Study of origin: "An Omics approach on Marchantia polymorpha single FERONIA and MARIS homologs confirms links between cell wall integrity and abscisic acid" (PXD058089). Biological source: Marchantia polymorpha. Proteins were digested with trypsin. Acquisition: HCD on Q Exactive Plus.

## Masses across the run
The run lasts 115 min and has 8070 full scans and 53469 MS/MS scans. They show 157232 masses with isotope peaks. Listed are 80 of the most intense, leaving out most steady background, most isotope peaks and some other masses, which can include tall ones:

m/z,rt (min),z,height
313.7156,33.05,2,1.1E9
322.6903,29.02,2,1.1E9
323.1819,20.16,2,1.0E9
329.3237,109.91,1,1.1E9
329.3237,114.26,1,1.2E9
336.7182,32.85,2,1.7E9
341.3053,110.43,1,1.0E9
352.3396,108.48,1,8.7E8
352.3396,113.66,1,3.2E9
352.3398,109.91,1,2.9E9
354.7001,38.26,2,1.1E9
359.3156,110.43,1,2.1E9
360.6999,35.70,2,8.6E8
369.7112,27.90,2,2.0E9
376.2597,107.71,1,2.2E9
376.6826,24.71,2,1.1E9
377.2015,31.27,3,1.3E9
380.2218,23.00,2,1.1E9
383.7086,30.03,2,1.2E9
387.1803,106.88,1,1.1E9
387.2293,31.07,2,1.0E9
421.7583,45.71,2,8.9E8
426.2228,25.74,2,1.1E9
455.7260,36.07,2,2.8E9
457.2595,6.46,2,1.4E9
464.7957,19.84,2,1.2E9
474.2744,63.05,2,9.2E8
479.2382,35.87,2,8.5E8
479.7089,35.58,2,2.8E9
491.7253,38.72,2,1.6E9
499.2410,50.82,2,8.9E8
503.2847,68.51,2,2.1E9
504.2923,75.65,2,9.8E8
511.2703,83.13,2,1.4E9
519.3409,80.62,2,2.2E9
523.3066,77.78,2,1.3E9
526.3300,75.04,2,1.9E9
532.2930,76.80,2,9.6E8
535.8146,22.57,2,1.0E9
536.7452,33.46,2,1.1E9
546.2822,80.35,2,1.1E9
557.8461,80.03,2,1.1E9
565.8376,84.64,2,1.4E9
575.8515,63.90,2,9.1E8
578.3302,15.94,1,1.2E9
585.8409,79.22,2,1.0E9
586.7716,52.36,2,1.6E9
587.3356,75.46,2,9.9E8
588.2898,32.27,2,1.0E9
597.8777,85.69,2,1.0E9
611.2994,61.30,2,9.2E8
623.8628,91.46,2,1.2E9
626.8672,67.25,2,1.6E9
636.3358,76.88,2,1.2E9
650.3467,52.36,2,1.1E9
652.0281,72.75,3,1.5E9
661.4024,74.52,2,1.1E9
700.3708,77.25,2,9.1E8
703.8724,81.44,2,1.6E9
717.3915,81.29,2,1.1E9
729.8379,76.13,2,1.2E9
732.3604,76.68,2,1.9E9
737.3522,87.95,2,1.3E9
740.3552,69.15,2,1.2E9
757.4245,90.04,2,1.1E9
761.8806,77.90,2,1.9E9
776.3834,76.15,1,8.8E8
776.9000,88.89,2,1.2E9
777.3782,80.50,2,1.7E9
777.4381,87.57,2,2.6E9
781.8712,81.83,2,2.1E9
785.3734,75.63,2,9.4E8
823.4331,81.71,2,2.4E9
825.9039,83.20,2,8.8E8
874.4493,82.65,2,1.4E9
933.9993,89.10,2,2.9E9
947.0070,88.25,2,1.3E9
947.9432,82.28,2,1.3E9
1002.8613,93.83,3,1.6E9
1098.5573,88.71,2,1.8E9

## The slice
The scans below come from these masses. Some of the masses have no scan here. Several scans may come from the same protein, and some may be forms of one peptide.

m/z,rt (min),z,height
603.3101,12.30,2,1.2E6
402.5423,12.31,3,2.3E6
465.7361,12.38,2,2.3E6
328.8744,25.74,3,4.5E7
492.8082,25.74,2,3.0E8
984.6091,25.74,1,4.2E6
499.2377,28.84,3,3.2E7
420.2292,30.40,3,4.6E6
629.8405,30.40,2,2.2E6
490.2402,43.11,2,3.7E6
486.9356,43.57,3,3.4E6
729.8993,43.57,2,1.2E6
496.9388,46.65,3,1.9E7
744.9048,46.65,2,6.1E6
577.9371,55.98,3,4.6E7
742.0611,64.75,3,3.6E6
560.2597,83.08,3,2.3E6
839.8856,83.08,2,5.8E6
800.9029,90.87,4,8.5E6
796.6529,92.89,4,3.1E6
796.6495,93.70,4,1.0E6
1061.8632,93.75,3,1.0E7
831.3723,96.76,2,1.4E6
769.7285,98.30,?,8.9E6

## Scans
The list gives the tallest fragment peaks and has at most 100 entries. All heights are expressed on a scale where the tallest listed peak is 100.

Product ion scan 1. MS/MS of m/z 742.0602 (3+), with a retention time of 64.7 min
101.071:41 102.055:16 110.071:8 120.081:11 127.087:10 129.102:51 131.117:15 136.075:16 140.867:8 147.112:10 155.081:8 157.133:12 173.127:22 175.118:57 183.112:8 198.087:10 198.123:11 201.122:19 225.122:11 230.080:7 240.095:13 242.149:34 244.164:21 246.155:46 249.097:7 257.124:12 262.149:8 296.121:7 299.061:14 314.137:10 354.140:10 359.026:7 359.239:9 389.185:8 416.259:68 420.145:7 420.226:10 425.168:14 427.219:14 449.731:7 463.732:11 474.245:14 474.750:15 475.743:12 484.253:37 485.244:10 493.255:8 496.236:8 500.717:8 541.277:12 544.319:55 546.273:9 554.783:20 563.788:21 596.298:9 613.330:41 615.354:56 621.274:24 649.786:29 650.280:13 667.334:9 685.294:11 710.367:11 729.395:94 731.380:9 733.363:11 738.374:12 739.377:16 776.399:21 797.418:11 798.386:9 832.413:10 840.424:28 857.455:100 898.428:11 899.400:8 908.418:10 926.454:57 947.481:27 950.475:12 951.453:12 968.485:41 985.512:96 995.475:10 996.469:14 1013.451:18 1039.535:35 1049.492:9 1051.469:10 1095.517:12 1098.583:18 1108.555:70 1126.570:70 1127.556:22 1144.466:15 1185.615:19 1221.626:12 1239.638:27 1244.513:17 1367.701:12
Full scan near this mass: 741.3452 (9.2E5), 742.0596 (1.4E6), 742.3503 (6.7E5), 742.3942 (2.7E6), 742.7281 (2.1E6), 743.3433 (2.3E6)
Marked peaks:
- y1 +R, 175.118
- y2 +A, 246.155
- y3 +L, 359.239
- y4 +G, 416.259
- y5 +Q, 544.319
- y6 +A, 615.354
- y7 +N, 729.395
- y8 +Q, 857.455
- y9 +Q, 985.512
- y9(2+), 493.255
- y10 +I, 1098.583
- y11 +S, 1185.615
- b6, 613.330
- b8 +PS, 797.418
- b9 +E, 926.454
- b9(2+), 463.732
- b10 +L, 1039.535
- b11 +S, 1126.570
- b11(2+), 563.788
- b12 +I, 1239.638
- b13 +Q, 1367.701
- y8-17, 840.424
- y9-17, 968.485
- b6-17, 596.298
- b11-18, 1108.555
- b11-18(2+), 554.783
- b12-18, 1221.626
- b14-18(2+), 739.377
- b16-17(2+), 832.413
- internal LS-28, 173.127
- internal LS-18, 183.112
- internal LS, 201.122
- internal IQ, 242.149
- internal QQ, 257.124
- internal PSEL, 427.219
- Imm-Q, 101.071
- Imm-E, 102.055
Suggested sequence: KIGANEPSELSIQQNAQGLAR, probability 99%

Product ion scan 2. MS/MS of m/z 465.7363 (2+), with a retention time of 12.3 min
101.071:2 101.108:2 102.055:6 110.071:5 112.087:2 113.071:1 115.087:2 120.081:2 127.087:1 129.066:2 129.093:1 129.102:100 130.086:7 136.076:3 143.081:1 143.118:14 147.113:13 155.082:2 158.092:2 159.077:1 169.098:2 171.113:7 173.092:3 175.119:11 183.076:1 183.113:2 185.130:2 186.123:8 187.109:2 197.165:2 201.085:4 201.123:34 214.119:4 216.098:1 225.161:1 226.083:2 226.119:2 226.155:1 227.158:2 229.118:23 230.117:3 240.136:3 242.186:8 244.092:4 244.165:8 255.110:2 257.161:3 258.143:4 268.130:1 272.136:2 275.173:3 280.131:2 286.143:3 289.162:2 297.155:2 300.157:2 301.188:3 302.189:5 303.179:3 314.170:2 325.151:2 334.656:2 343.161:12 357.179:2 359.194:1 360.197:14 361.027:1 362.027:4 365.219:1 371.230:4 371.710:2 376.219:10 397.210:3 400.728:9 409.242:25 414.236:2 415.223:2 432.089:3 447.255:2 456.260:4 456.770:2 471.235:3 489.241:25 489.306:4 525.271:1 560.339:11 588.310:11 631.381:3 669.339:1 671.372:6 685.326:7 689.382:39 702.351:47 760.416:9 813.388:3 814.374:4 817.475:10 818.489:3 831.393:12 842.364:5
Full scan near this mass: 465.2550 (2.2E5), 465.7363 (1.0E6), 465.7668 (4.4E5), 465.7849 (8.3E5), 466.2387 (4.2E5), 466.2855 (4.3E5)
Marked peaks:
- y1 +R, 175.119
- y2 +N, 289.162
- y3 +A, 360.197
- y4 +E, 489.241
- y5 +V, 588.310
- y6 +N, 702.351
- y7 +E, 831.393
- b2 +VE, 229.118
- b3 +N, 343.161
- y1-17, 158.092
- y2-17, 272.136
- y4-18, 471.235
- y5-17(2+), 286.143
- y6-17, 685.326
- y7-18, 813.388
- y7-17, 814.374
- b3-18, 325.151
- a2, 201.123
- internal VEA, 300.157
- Imm-E, 102.055
- Imm-R-17, 112.087
Suggested sequence: VENVEANR, probability 99%
Probable second peptide in the scan: IKEAITQK, 2+, precursor 465.78. Ions: y1 147.113, b2 242.186, y2 275.173, b3 371.230, y3 376.219, y4 489.306, y5 560.339, y6 689.382, y7 817.475

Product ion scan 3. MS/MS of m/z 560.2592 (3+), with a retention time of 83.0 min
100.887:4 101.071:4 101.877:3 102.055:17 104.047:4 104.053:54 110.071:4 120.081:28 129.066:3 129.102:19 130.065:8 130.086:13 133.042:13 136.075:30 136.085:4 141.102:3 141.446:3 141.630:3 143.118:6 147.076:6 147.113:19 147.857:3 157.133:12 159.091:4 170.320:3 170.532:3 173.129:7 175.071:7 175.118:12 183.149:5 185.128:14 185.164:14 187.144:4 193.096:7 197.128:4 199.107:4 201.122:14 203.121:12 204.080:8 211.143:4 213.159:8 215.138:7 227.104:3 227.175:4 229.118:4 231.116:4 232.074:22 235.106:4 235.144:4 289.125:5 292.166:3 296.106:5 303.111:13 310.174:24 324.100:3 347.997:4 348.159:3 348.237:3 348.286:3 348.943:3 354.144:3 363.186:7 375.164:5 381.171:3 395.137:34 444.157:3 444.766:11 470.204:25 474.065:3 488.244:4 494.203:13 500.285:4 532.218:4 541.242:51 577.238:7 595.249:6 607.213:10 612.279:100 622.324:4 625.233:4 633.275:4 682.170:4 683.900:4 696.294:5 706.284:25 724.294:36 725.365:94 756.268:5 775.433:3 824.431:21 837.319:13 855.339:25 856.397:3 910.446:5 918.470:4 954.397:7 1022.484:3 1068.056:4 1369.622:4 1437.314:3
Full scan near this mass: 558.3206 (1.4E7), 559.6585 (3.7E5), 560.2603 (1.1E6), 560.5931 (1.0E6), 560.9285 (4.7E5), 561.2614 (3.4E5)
Marked peaks:
- y1 +K, 147.113
- y2 +Y, 310.174
- y3 +C(+57.02), 470.204
- y4 +A, 541.242
- y5 +A, 612.279
- y6 +L, 725.365
- y6(2+), 363.186
- y7 +V, 824.431
- b2 +C(+57.02)A, 232.074
- b3 +Y, 395.137
- b4 +V, 494.203
- b5 +T, 595.249
- b6 +E, 724.294
- b7 +M, 855.339
- b8 +V, 954.397
- y1-18, 129.102
- y1-17, 130.086
- y2-18, 292.166
- y2-17(2+), 147.076
- b5-18, 577.238
- b6-18, 706.284
- b7-18, 837.319
- a1, 133.042
- a2, 204.080
- internal LA-28, 157.133
- internal VT-28, 173.129
- internal LA, 185.128
- internal VL-28, 185.164
- internal VT, 201.122
- internal MV-28, 203.121
- internal VL, 213.159
- internal MV, 231.116
- internal AY, 235.106
- internal C(+57.02)Y-28, 296.106
- internal AAC(+57.02), 303.111
- internal C(+57.02)Y, 324.100
- Imm-E, 102.055
- Imm-M, 104.053
- Imm-Y, 136.075
Suggested sequence: C(+57.02)AYVTEMVLAAC(+57.02)YK, probability 99%

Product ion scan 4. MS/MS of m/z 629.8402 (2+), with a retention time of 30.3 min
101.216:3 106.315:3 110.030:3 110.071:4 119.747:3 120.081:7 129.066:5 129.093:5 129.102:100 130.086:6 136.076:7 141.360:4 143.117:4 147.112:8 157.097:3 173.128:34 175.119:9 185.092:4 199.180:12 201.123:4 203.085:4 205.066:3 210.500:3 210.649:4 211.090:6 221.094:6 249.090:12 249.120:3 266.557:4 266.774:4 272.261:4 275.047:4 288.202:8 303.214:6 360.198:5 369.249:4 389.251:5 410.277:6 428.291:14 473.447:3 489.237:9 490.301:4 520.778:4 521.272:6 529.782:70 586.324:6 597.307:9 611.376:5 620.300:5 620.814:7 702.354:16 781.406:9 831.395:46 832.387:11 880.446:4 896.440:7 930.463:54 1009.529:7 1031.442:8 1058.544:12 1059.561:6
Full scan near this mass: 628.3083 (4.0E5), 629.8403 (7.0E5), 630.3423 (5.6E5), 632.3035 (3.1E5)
Against scan 2, this peptide measures about 328.21 Da heavier. Recurring here: scan 2's y1, y3, y4, y6 and y7.
Marked peaks:
- y1 +R, 175.119
- y3 +AN, 360.198
- y4 +E, 489.237
- y6 +NV, 702.354
- y7 +E, 831.395
- y8 +V, 930.463
- y9(2+) +K, 529.782
- y10(2+) +I, 586.324
- b2 +SI, 201.123
- b4 +KV, 428.291
- y9-18(2+), 520.778
- y9-17(2+), 521.272
- b4-18, 410.277
- a2, 173.128
Suggested sequence: SIKVENVEANR, probability 99%

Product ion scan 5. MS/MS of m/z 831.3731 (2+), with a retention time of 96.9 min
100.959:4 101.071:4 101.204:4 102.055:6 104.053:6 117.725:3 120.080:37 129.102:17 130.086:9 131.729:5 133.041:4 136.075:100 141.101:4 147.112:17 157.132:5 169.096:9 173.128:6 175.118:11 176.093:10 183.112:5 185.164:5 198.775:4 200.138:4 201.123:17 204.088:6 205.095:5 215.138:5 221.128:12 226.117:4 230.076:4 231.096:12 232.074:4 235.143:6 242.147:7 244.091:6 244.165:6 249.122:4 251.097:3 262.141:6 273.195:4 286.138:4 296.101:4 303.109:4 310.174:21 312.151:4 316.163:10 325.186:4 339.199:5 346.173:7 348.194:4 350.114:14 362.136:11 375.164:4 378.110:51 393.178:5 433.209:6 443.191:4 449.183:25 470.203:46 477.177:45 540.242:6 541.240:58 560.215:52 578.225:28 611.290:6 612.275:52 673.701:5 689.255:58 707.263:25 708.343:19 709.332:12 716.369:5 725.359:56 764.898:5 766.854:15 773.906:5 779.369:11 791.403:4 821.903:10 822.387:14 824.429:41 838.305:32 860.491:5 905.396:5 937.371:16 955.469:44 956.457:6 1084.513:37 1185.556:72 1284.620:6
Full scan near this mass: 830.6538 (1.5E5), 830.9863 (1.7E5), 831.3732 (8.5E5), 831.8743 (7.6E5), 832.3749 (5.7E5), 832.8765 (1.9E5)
Against scan 3, this peptide measures about 17.02 Da lighter. Recurring here: that scan's y1, y2, y3, y4, y5, y6 and y7. Shifted by that mass: that scan's b3 to 378.110, b4 to 477.177, b5 to 578.225, b6 to 707.263, b7 to 838.305.
Marked peaks:
- y1 +K, 147.112
- y2 +Y, 310.174
- y3 +C(+57.02), 470.203
- y4 +A, 541.240
- y5 +A, 612.275
- y6 +L, 725.359
- y7 +V, 824.429
- y8 +M, 955.469
- y9 +E, 1084.513
- y10 +T, 1185.556
- y11 +V, 1284.620
- b3 +C(+39.99)AY, 378.110
- b4 +V, 477.177
- b5 +T, 578.225
- b6 +E, 707.263
- b7 +M, 838.305
- b8 +V, 937.371
- y1-18, 129.102
- y1-17, 130.086
- b5-18, 560.215
- b6-18, 689.255
- a3, 350.114
- a4, 449.183
- internal VT-28, 173.128
- internal VT-18, 183.112
- internal VT, 201.123
- internal TE, 231.096
- internal AC(+57.02), 232.074
- internal AAC(+57.02), 303.109
- internal TEM, 362.136
- Imm-E, 102.055
- Imm-M, 104.053
- Imm-C(cam), 133.041
- Imm-Y, 136.075
Suggested sequence: C(+39.99)AYVTEMVLAAC(+57.02)YK, probability 70%

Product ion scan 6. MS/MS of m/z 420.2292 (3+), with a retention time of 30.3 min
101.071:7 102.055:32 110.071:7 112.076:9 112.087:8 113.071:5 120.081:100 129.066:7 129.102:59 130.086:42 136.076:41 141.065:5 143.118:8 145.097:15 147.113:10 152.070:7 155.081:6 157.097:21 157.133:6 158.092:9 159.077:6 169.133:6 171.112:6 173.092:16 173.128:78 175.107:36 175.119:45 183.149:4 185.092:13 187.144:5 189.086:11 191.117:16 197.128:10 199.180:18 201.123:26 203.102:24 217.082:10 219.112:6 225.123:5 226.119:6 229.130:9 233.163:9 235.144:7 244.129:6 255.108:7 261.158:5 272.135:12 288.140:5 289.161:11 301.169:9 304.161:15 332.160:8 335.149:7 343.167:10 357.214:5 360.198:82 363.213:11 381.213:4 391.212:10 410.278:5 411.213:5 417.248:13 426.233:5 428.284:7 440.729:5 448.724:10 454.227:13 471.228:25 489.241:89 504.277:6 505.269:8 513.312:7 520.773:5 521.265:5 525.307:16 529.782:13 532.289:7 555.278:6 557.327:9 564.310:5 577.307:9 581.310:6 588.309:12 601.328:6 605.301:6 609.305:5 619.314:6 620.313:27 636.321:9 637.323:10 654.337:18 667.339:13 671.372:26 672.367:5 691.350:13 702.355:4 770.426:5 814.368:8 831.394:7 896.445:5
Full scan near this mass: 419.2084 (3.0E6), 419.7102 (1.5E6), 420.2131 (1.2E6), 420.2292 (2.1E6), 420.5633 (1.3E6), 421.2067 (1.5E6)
The same neutral mass as scan 4, in a different charge state and at about the same time. Recurring here: scan 4's b2, b4, y1, y3, y4, y6, y7 and y9(2+).
Marked peaks:
- y1 +R, 175.119
- y2 +N, 289.161
- y3 +A, 360.198
- y4 +E, 489.241
- y5 +V, 588.309
- y6 +N, 702.355
- y7 +E, 831.394
- y9(2+) +KV, 529.782
- b2 +SI, 201.123
- b4 +KV, 428.284
- b5 +E, 557.327
- b6 +N, 671.372
- y1-17, 158.092
- y2-17, 272.135
- y4-18, 471.228
- y7-17, 814.368
- y9-18(2+), 520.773
- y9-17(2+), 521.265
- b4-18, 410.278
- a2, 173.128
- internal KVE, 357.214
- Imm-E, 102.055
- Imm-R-17, 112.087
Suggested sequence: SIKVENVEANR, probability 99%

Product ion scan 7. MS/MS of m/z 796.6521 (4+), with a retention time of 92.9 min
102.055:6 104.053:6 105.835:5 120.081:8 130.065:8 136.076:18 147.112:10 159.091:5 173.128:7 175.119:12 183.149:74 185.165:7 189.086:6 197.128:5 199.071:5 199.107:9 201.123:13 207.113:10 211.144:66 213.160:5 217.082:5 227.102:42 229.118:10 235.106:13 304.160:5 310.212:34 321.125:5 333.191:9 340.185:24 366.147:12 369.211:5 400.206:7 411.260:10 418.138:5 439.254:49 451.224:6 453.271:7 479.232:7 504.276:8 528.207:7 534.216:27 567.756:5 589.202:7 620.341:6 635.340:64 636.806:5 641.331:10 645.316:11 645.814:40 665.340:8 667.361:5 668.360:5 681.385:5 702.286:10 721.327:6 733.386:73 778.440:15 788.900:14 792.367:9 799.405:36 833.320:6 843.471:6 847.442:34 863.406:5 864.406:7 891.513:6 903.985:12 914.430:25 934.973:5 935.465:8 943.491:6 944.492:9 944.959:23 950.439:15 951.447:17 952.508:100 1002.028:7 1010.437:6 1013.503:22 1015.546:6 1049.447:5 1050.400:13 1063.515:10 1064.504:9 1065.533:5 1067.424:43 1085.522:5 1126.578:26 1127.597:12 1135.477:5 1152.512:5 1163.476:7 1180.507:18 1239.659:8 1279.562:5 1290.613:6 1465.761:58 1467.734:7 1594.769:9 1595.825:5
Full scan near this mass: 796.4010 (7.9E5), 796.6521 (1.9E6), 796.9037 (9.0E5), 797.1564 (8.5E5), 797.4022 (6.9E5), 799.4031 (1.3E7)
Marked peaks:
- y1 +R, 175.119
- y2 +E, 304.160
- y4 +SI, 504.276
- y5 +H, 641.331
- y7 +GT, 799.405
- y7(2+), 400.206
- y8 +D, 914.430
- y9 +V, 1013.503
- y10 +L, 1126.578
- y11 +I, 1239.659
- y11(2+), 620.341
- y13 +PE, 1465.761
- y13(2+), 733.386
- y15(2+) +VE, 847.442
- y16(2+) +I, 903.985
- y17(2+) +P, 952.508
- y17(3+), 635.340
- y18(2+) +V, 1002.028
- y18(3+), 668.360
- b2 +YA, 235.106
- b3 +M, 366.147
- b4 +I, 479.232
- b9, 1067.424
- b10 +L, 1180.507
- b11 +V, 1279.562
- y14-18(2+), 788.900
- y17-18(2+), 943.491
- b9-17, 1050.400
- b10-17, 1163.476
- a2, 207.113
- a10, 1152.512
- internal SI-28, 173.128
- internal PI-28, 183.149
- internal LV-28, 185.165
- internal VP, 197.128
- internal EP-28, 199.107
- internal SI, 201.123
- internal PI, 211.144
- internal LV, 213.160
- internal EP, 227.102
- internal VE, 229.118
- internal LVP, 310.212
- internal PEI, 340.185
- internal C(+57.02)QE, 418.138
- internal PIVE, 439.254
- internal PEIL, 453.271
- internal PEILVD, 667.361
- Imm-E, 102.055
- Imm-M, 104.053
- Imm-Y, 136.076
Suggested sequence: YAMIC(+57.02)QENGLVPIVEPEILVDGTHSIER selected as M+1, probability 99%

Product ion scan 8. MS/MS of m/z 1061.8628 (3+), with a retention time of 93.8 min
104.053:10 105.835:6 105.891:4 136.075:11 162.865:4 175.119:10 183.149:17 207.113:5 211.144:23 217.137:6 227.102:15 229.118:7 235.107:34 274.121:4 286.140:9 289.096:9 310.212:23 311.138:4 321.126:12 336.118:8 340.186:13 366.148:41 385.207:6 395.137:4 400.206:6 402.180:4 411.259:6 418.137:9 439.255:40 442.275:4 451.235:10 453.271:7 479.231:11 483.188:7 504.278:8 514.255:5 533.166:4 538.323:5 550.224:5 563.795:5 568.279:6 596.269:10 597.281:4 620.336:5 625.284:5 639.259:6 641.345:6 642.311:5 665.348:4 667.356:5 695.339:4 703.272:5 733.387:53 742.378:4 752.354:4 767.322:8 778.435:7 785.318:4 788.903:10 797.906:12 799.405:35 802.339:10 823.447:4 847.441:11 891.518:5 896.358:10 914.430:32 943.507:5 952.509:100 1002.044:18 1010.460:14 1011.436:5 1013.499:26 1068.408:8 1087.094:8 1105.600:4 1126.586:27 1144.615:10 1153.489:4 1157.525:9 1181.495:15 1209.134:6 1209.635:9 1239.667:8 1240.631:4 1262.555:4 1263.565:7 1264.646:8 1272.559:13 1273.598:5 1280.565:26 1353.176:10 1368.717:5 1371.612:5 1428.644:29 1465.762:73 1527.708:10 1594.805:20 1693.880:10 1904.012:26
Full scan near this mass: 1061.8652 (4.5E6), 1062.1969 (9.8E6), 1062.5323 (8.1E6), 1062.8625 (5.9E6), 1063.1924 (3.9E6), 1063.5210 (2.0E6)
Marked peaks:
- y1 +R, 175.119
- y4 +SIE, 504.278
- y6 +TH, 742.378
- y7 +G, 799.405
- y7(2+), 400.206
- y8 +D, 914.430
- y9 +V, 1013.499
- y10 +L, 1126.586
- y10(2+), 563.795
- y11 +I, 1239.667
- y11(2+), 620.336
- y12 +E, 1368.717
- y13 +P, 1465.762
- y13(2+), 733.387
- y14 +E, 1594.805
- y14(2+), 797.906
- y15 +V, 1693.880
- y15(2+), 847.441
- y17 +PI, 1904.012
- y17(2+), 952.509
- y18(2+) +V, 1002.044
- y20(2+) +GL, 1087.094
- y21(2+) +N(+0.98), 1144.615
- y22(2+) +E, 1209.134
- y24(2+) +C(+57.02)Q, 1353.176
- b2 +YA, 235.107
- b3 +M, 366.148
- b4 +I, 479.231
- b5 +C(+57.02), 639.259
- b6 +Q, 767.322
- b7 +E, 896.358
- b9 +N(+0.98)G, 1068.408
- b10 +L, 1181.495
- b11 +V, 1280.565
- y14-18(2+), 788.903
- y17-18(2+), 943.507
- y23-17(2+), 1264.646
- b11-18, 1262.555
- a2, 207.113
- a4, 451.235
- internal PI-28, 183.149
- internal PI, 211.144
- internal EP, 227.102
- internal VE, 229.118
- internal IC(+57.02), 274.121
- internal N(+0.98)GL, 286.140
- internal C(+57.02)Q, 289.096
- internal LVP, 310.212
- internal PEI, 340.186
- internal N(+0.98)GLV, 385.207
- internal IC(+57.02)Q, 402.180
- internal C(+57.02)QE, 418.137
- internal PIVE, 439.255
- internal PEIL, 453.271
- internal C(+57.02)QEN(+0.98), 533.166
- internal PIVEPE, 665.348
- Imm-M, 104.053
- Imm-Y, 136.075
- y22(2+) 13C, 1209.635
Suggested sequence: YAMIC(+57.02)QEN(+0.98)GLVPIVEPEILVDGTHSIER, probability 99%

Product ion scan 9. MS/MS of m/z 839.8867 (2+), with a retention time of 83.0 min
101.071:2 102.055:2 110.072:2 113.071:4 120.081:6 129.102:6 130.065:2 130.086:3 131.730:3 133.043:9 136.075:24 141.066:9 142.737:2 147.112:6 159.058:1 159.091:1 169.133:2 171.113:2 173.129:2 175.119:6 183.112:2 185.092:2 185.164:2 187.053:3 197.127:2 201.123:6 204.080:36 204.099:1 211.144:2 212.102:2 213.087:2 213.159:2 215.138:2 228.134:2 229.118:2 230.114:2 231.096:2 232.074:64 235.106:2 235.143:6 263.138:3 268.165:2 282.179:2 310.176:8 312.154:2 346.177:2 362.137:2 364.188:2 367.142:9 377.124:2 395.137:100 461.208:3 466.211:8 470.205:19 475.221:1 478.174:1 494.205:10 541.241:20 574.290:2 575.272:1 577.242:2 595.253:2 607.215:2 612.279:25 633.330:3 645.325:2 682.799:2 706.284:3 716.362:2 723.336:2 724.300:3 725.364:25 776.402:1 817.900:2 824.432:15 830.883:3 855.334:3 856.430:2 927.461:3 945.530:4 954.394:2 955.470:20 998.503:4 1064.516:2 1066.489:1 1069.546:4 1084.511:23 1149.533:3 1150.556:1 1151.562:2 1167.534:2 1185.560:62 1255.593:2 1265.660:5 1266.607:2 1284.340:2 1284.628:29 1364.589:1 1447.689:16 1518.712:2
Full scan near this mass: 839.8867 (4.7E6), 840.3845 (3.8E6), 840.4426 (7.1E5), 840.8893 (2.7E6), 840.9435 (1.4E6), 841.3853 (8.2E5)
Same neutral mass as scan 3, in a different charge state and at about the same time. Recurring here: scan 3's b8, y1, y2, y3, y4, y5, y6 and y7.
Marked peaks:
- y1 +K, 147.112
- y2 +Y, 310.176
- y3 +C(+57.02), 470.205
- y4 +A, 541.241
- y5 +A, 612.279
- y6 +L, 725.364
- y7 +V, 824.432
- y8 +M, 955.470
- y9 +E, 1084.511
- y10 +T, 1185.560
- y11 +V, 1284.628
- y12 +Y, 1447.689
- b2 +C(+57.02)A, 232.074
- b3 +Y, 395.137
- b4 +V, 494.205
- b5 +T, 595.253
- b6 +E, 724.300
- b7 +M, 855.334
- b8 +V, 954.394
- y1-18, 129.102
- y1-17, 130.086
- y11-18, 1266.607
- b3-18, 377.124
- b5-18, 577.242
- b6-18, 706.284
- a1, 133.043
- a2, 204.080
- a3, 367.142
- a4, 466.211
- prec-18(2+), 830.883
- internal VT-28, 173.129
- internal VT-18, 183.112
- internal VL-28, 185.164
- internal VT, 201.123
- internal TE-18, 213.087
- internal VL, 213.159
- internal TE, 231.096
- internal AY, 235.106
- internal YV-28, 235.143
- internal YV, 263.138
- internal YVT-18, 346.177
- internal TEM, 362.137
- internal YVT, 364.188
- internal VTEM, 461.208
- Imm-E, 102.055
- Imm-Y, 136.075
Suggested sequence: C(+57.02)AYVTEMVLAAC(+57.02)YK, probability 99%

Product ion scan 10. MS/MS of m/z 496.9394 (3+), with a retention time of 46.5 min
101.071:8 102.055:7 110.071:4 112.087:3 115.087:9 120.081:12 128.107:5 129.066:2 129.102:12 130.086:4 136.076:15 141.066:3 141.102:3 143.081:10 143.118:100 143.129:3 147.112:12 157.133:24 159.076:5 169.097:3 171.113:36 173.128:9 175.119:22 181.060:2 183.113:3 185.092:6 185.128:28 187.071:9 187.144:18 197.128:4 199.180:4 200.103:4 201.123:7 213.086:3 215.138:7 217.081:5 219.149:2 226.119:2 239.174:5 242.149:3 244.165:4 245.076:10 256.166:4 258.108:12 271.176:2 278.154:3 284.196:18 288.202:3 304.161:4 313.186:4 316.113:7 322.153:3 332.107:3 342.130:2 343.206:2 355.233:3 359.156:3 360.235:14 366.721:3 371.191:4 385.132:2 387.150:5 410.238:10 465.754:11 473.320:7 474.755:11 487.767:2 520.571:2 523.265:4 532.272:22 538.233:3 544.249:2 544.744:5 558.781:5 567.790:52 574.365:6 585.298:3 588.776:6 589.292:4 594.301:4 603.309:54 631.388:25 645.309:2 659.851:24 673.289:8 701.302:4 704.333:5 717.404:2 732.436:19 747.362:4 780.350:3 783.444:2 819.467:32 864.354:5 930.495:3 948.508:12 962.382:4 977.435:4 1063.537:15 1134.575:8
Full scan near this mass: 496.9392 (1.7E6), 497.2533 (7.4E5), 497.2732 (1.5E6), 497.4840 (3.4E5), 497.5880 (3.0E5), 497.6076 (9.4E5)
Marked peaks:
- y1 +R, 175.119
- y3 +GK, 360.235
- y4 +I, 473.320
- y5 +T, 574.365
- y6 +G, 631.388
- y7 +T, 732.436
- y7(2+), 366.721
- y8 +S, 819.467
- y8(2+), 410.238
- y9 +E, 948.508
- y9(2+), 474.755
- y10 +D, 1063.537
- y10(2+), 532.272
- y11 +A, 1134.575
- y11(2+), 567.790
- y12(2+) +A, 603.309
- y13(2+) +L, 659.851
- b2 +GI, 171.113
- b3 +L, 284.196
- b4 +A, 355.233
- y3-17, 343.206
- y9-18, 930.495
- y9-18(2+), 465.754
- y10-18(2+), 523.265
- y11-18(2+), 558.781
- y12-18(2+), 594.301
- a2, 143.118
- internal AA-28, 115.087
- internal TG-18, 141.066
- internal AA, 143.081
- internal LA-28, 157.133
- internal TG, 159.076
- internal LA, 185.128
- internal AD, 187.071
- internal TI-28, 187.144
- internal TI-18, 197.128
- internal TI, 215.138
- internal ES, 217.081
- internal DE, 245.076
- internal LAA, 256.166
- internal AAD, 258.108
- internal ADE, 316.113
- internal DES, 332.107
- internal LAAD, 371.191
- internal AADE, 387.150
- Imm-E, 102.055
- Imm-R-17, 112.087
Suggested sequence: GILAADESTGTIGKR, probability 99%

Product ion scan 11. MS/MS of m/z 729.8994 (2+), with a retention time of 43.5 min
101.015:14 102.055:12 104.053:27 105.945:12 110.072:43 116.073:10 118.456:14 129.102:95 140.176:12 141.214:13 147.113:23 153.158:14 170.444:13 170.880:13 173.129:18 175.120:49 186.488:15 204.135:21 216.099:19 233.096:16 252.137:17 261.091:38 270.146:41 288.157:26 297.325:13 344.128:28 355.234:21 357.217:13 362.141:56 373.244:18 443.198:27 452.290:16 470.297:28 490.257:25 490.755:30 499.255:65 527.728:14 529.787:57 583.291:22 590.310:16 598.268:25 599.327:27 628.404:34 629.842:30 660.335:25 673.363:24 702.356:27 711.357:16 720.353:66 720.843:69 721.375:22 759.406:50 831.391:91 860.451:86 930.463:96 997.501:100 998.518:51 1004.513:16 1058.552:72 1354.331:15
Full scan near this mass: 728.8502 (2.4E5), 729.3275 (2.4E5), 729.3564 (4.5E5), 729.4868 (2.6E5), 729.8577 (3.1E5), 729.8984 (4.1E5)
Relative to scan 4, the neutral mass is about 200.12 Da heavier. The peaks in common include that scan's y1, y6, y7, y8 and y9(2+). Shifted by that mass: scan 4's b4 to 628.404 (b6 here).
Marked peaks:
- y1 +R, 175.120
- y6, 702.356
- y7 +E, 831.391
- y8 +V, 930.463
- y9 +K, 1058.552
- y9(2+), 529.787
- y11(2+) +SI, 629.842
- y12(2+) +S, 673.363
- b3 +LSS, 288.157
- b6 +IKV, 628.404
- b3-18, 270.146
- a2, 173.129
- prec-17(2+), 721.375
- internal KVE, 357.217
- internal IKVE, 470.297
- Imm-E, 102.055
Suggested sequence: LSSIKVENVEANR, probability 99%

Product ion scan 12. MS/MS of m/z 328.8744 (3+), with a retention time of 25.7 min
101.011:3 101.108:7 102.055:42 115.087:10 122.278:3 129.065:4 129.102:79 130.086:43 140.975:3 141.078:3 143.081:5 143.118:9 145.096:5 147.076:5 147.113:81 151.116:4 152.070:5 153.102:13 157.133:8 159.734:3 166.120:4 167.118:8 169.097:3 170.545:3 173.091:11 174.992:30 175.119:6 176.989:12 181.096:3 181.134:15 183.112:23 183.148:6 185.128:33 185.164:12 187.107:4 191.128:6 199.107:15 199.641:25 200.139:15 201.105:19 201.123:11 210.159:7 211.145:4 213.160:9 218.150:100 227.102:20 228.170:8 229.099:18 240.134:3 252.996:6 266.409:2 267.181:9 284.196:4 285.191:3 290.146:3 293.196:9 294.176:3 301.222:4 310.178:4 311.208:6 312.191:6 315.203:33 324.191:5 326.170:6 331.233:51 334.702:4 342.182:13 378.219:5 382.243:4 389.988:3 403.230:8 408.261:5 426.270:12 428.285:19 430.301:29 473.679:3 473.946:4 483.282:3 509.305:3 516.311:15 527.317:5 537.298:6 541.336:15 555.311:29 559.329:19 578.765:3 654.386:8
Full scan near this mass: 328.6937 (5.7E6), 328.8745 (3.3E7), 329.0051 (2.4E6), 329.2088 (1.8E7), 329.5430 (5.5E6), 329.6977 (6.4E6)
Marked peaks:
- y1 +K, 147.113
- y2 +A, 218.150
- y3 +I, 331.233
- y3(2+), 166.120
- y4 +V, 430.301
- b2 +KV, 228.170
- b4 +TP, 426.270
- b5 +E, 555.311
- b6 +V, 654.386
- y1-18, 129.102
- y1-17, 130.086
- y2-18, 200.139
- y2-17, 201.123
- y5-18, 541.336
- b2-18, 210.159
- b2-17, 211.145
- b3-18, 311.208
- b3-17, 312.191
- b4-18, 408.261
- b5-18, 537.298
- a1, 101.108
- a3, 301.222
- a5, 527.317
- internal VIA, 284.196
- internal PEV, 326.170
- Imm-E, 102.055
Suggested sequence: KVTPEVIAK, probability 99%

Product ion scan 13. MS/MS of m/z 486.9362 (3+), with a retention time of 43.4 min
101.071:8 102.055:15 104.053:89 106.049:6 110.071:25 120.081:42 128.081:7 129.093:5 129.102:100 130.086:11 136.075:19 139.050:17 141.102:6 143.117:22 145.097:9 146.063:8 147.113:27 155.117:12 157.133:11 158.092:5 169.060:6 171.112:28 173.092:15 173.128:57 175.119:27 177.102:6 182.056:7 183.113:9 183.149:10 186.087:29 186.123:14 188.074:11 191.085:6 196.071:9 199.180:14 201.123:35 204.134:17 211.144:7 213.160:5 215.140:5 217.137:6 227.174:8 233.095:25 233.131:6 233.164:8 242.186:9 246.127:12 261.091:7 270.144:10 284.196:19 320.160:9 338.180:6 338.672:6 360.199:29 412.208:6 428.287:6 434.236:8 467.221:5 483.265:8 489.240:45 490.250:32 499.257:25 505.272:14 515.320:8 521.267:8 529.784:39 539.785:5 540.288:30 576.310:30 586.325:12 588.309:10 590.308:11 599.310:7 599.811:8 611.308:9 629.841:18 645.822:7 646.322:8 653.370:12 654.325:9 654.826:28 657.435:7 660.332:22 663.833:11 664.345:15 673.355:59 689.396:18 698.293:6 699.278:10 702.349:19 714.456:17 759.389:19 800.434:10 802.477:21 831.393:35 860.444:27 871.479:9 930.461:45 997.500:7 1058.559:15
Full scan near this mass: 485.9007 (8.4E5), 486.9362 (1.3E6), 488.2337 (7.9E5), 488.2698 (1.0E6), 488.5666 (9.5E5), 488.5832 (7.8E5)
Same neutral mass as scan 11, in a different charge state and at about the same time. The peaks in common include that scan's y1, y6, y7, y8, y9, y9(2+), y11(2+) and y12(2+).
Marked peaks:
- y1 +R, 175.119
- y3 +AN, 360.199
- y4 +E, 489.240
- y5 +V, 588.309
- y6 +N, 702.349
- y7 +E, 831.393
- y8 +V, 930.461
- y9 +K, 1058.559
- y9(2+), 529.784
- y10(2+) +I, 586.325
- y11(2+) +S, 629.841
- y12(2+) +S, 673.355
- b2 +LS, 201.123
- b8, 871.479
- y1-17, 158.092
- y9-17(2+), 521.267
- y12-18(2+), 664.345
- b2-18, 183.113
- b3-18, 270.144
- a2, 173.128
- internal SIKV, 428.287
- Imm-E, 102.055
Suggested sequence: LSSIKVENVEANR, probability 99%

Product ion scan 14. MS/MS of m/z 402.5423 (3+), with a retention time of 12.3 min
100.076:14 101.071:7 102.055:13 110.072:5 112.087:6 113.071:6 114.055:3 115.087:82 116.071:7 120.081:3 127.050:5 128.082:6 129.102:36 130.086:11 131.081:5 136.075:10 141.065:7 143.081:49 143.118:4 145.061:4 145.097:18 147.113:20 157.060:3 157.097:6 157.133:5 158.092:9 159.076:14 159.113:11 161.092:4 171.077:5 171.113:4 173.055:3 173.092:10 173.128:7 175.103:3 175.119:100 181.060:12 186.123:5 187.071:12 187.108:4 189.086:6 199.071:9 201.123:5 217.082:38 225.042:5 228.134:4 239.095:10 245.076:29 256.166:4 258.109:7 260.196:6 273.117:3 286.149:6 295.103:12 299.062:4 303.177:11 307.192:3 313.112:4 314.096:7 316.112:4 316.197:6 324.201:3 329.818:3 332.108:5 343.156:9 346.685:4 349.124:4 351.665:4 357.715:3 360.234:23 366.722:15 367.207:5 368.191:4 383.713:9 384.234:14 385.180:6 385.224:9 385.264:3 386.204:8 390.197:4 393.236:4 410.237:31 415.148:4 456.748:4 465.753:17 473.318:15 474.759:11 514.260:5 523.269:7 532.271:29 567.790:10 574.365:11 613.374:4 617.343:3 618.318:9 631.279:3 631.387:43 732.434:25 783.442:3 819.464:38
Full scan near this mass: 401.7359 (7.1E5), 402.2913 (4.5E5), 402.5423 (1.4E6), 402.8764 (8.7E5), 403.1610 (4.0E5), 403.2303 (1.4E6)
Compared with scan 10, this peptide measures about 283.19 Da lighter. Shared peaks include scan 10's y6, y7, y7(2+), y8, y8(2+), y9(2+), y10(2+) and y11(2+).
Marked peaks:
- y1 +R, 175.119
- y3 +GK, 360.234
- y4 +I, 473.318
- y5 +T, 574.365
- y6 +G, 631.387
- y6(2+), 316.197
- y7 +T, 732.434
- y7(2+), 366.722
- y8 +S, 819.464
- y8(2+), 410.237
- y9(2+) +E, 474.759
- y10(2+) +D, 532.271
- y11(2+) +A, 567.790
- b2 +AA, 143.081
- b3 +D, 258.109
- y1-17, 158.092
- y6-18, 613.374
- y6-18(2+), 307.192
- y7-18(2+), 357.715
- y9-18(2+), 465.753
- y10-18(2+), 523.269
- a2, 115.087
- internal TG-28, 131.081
- internal TG-18, 141.065
- internal IG-28, 143.118
- internal TG, 159.076
- internal ST-28, 161.092
- internal ST-18, 171.077
- internal IG, 171.113
- internal GK, 186.123
- internal AD, 187.071
- internal ST, 189.086
- internal ES-18, 199.071
- internal ES, 217.082
- internal DE, 245.076
- internal DES-18, 314.096
- internal ADE, 316.112
- internal DES, 332.108
- Imm-E, 102.055
- Imm-R-17, 112.087
Suggested sequence: AADESTGTIGKR, probability 99%

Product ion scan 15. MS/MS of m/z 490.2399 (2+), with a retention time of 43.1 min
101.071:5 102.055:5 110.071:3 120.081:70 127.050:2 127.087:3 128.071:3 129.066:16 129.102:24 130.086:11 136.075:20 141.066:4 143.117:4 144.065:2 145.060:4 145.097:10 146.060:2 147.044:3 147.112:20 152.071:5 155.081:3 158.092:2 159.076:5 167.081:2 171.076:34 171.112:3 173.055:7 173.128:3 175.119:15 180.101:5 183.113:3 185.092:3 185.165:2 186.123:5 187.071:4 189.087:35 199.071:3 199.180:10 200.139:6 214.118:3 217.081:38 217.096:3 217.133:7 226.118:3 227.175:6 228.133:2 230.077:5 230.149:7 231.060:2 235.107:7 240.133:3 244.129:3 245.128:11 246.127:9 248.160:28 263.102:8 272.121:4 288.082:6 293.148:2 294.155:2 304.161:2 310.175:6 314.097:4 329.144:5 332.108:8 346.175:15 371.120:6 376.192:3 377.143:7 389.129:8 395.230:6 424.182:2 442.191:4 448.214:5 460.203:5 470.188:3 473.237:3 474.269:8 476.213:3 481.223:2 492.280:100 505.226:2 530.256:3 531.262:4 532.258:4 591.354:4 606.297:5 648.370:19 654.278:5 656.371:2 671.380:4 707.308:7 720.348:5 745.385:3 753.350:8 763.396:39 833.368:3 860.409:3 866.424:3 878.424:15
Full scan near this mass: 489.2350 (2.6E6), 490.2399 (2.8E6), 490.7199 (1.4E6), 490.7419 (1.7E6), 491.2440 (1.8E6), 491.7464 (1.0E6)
Marked peaks:
- y1 +K, 147.112
- y2 +T, 248.160
- y3 +F, 395.230
- y4 +P, 492.280
- y5 +V, 591.354
- y6 +G, 648.370
- y7 +D, 763.396
- y8 +D, 878.424
- b2 +TD, 217.081
- b3 +D, 332.108
- b4 +G, 389.129
- b8, 833.368
- y1-18, 129.102
- y1-17, 130.086
- y2-18, 230.149
- y4-18, 474.269
- y7-18, 745.385
- y8-18, 860.409
- b2-18, 199.071
- b3-18, 314.097
- b4-18, 371.120
- b5-18, 470.188
- a2, 189.087
- internal DG-28, 145.060
- internal DG, 173.055
- internal PF-28, 217.133
- internal DD, 231.060
- internal PF, 245.128
- internal DDG, 288.082
- internal PFT, 346.175
- Imm-F, 120.081
Suggested sequence: TDDGVPFTK, probability 99%

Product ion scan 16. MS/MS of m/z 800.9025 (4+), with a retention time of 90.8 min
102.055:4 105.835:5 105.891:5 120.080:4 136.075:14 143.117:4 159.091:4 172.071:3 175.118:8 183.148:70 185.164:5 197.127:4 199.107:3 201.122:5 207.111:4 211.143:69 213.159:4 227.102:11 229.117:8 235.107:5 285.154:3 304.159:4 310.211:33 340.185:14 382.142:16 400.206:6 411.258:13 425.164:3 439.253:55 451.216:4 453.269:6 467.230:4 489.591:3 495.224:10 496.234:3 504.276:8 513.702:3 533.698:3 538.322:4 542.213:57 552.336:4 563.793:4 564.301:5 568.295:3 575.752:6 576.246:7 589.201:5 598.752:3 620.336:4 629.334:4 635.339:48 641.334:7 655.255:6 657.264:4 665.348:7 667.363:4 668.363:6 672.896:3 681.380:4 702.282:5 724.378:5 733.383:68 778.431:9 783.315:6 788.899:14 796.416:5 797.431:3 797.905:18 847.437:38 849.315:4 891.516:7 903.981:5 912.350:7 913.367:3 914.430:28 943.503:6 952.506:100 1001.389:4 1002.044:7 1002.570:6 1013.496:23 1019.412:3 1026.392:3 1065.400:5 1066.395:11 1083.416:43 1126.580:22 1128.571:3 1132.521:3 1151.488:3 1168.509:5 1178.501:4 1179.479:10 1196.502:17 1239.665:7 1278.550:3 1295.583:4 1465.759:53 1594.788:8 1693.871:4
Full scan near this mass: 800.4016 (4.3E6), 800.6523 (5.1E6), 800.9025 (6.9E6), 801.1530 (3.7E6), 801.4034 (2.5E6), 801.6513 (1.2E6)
Marked peaks:
- y1 +R, 175.118
- y2 +E, 304.159
- y4 +SI, 504.276
- y5 +H, 641.334
- y7(2+) +GT, 400.206
- y8 +D, 914.430
- y9 +V, 1013.496
- y10 +L, 1126.580
- y10(2+), 563.793
- y11 +I, 1239.665
- y11(2+), 620.336
- y13 +PE, 1465.759
- y13(2+), 733.383
- y14 +E, 1594.788
- y14(2+), 797.905
- y15 +V, 1693.871
- y15(2+), 847.437
- y16(2+) +I, 903.981
- y17(2+) +P, 952.506
- y17(3+), 635.339
- y18(2+) +V, 1002.044
- y18(3+), 668.363
- b2 +YA, 235.107
- b3 +M(+15.99), 382.142
- b4 +I, 495.224
- b5 +C(+57.02), 655.255
- b6 +Q, 783.315
- b7 +E, 912.350
- b8 +N, 1026.392
- b9 +G, 1083.416
- b10 +L, 1196.502
- y6-18, 724.378
- y14-18(2+), 788.899
- y17-18(2+), 943.503
- b9-18, 1065.400
- b9-17, 1066.395
- b10-18, 1178.501
- b10-17, 1179.479
- b11-17, 1278.550
- a2, 207.111
- a4, 467.230
- a10, 1168.509
- internal NG, 172.071
- internal PI-28, 183.148
- internal LV-28, 185.164
- internal VP, 197.127
- internal EP-28, 199.107
- internal SI, 201.122
- internal PI, 211.143
- internal LV, 213.159
- internal EP, 227.102
- internal VE, 229.117
- internal NGL, 285.154
- internal LVP, 310.211
- internal PEI, 340.185
- internal PIVE, 439.253
- internal PEIL, 453.269
- internal PEILV, 552.336
- internal PIVEPE, 665.348
- internal PEILVD, 667.363
- Imm-E, 102.055
- Imm-Y, 136.075
Suggested sequence: YAM(+15.99)IC(+57.02)QENGLVPIVEPEILVDGTHSIER selected as M+2, probability 99%

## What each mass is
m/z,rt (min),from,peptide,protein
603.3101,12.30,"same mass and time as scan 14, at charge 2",AADESTGTIGKR,Fructose-bisphosphate aldolase (A0A2R6X7T8)
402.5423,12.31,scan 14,AADESTGTIGKR,Fructose-bisphosphate aldolase (A0A2R6X7T8)
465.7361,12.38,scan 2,VENVEANR,Fructose-bisphosphate aldolase (A0A2R6X7T8)
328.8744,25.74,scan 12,KVTPEVIAK,Fructose-bisphosphate aldolase (A0A2R6X7T8)
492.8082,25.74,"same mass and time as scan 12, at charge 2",KVTPEVIAK,Fructose-bisphosphate aldolase (A0A2R6X7T8)
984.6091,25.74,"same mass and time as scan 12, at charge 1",KVTPEVIAK,Fructose-bisphosphate aldolase (A0A2R6X7T8)
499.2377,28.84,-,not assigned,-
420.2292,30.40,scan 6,SIKVENVEANR,Fructose-bisphosphate aldolase (A0A2R6X7T8)
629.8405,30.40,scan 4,SIKVENVEANR,Fructose-bisphosphate aldolase (A0A2R6X7T8)
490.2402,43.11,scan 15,TDDGVPFTK,Fructose-bisphosphate aldolase (A0A2R6X7T8)
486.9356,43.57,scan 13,LSSIKVENVEANR,Fructose-bisphosphate aldolase (A0A2R6X7T8)
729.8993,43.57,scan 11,LSSIKVENVEANR,Fructose-bisphosphate aldolase (A0A2R6X7T8)
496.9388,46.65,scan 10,GILAADESTGTIGKR,Fructose-bisphosphate aldolase (A0A2R6X7T8)
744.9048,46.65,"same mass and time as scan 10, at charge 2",GILAADESTGTIGKR,Fructose-bisphosphate aldolase (A0A2R6X7T8)
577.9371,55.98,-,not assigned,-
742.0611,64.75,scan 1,KIGANEPSELSIQQNAQGLAR,Fructose-bisphosphate aldolase (A0A2R6X7T8)
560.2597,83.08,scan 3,C(+57.02)AYVTEMVLAAC(+57.02)YK,Fructose-bisphosphate aldolase (A0A2R6X7T8)
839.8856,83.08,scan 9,C(+57.02)AYVTEMVLAAC(+57.02)YK,Fructose-bisphosphate aldolase (A0A2R6X7T8)
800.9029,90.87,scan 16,YAM(+15.99)IC(+57.02)QENGLVPIVEPEILVDGTHSIER selected as M+2,Fructose-bisphosphate aldolase (A0A2R6X7T8)
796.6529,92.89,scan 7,YAMIC(+57.02)QENGLVPIVEPEILVDGTHSIER selected as M+1,Fructose-bisphosphate aldolase (A0A2R6X7T8)
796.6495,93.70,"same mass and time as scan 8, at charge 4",YAMIC(+57.02)QEN(+0.98)GLVPIVEPEILVDGTHSIER,Fructose-bisphosphate aldolase (A0A2R6X7T8)
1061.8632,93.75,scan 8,YAMIC(+57.02)QEN(+0.98)GLVPIVEPEILVDGTHSIER,Fructose-bisphosphate aldolase (A0A2R6X7T8)
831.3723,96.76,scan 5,C(+39.99)AYVTEMVLAAC(+57.02)YK (uncertain),"Fructose-bisphosphate aldolase (A0A2R6X7T8), if the peptide is right"
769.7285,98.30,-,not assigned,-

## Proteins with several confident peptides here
- Scans 1, 2, 3, 4, 6, 7, 8, 9, 10, 11, 12, 13, 14, 15 and 16: 10 peptides of Fructose-bisphosphate aldolase (MARPO_0031s0128, A0A2R6X7T8). These scans cover residues 25-52, 83-91, 148-210 and 237-245 of its 357 residues. Scan 5 may belong here too.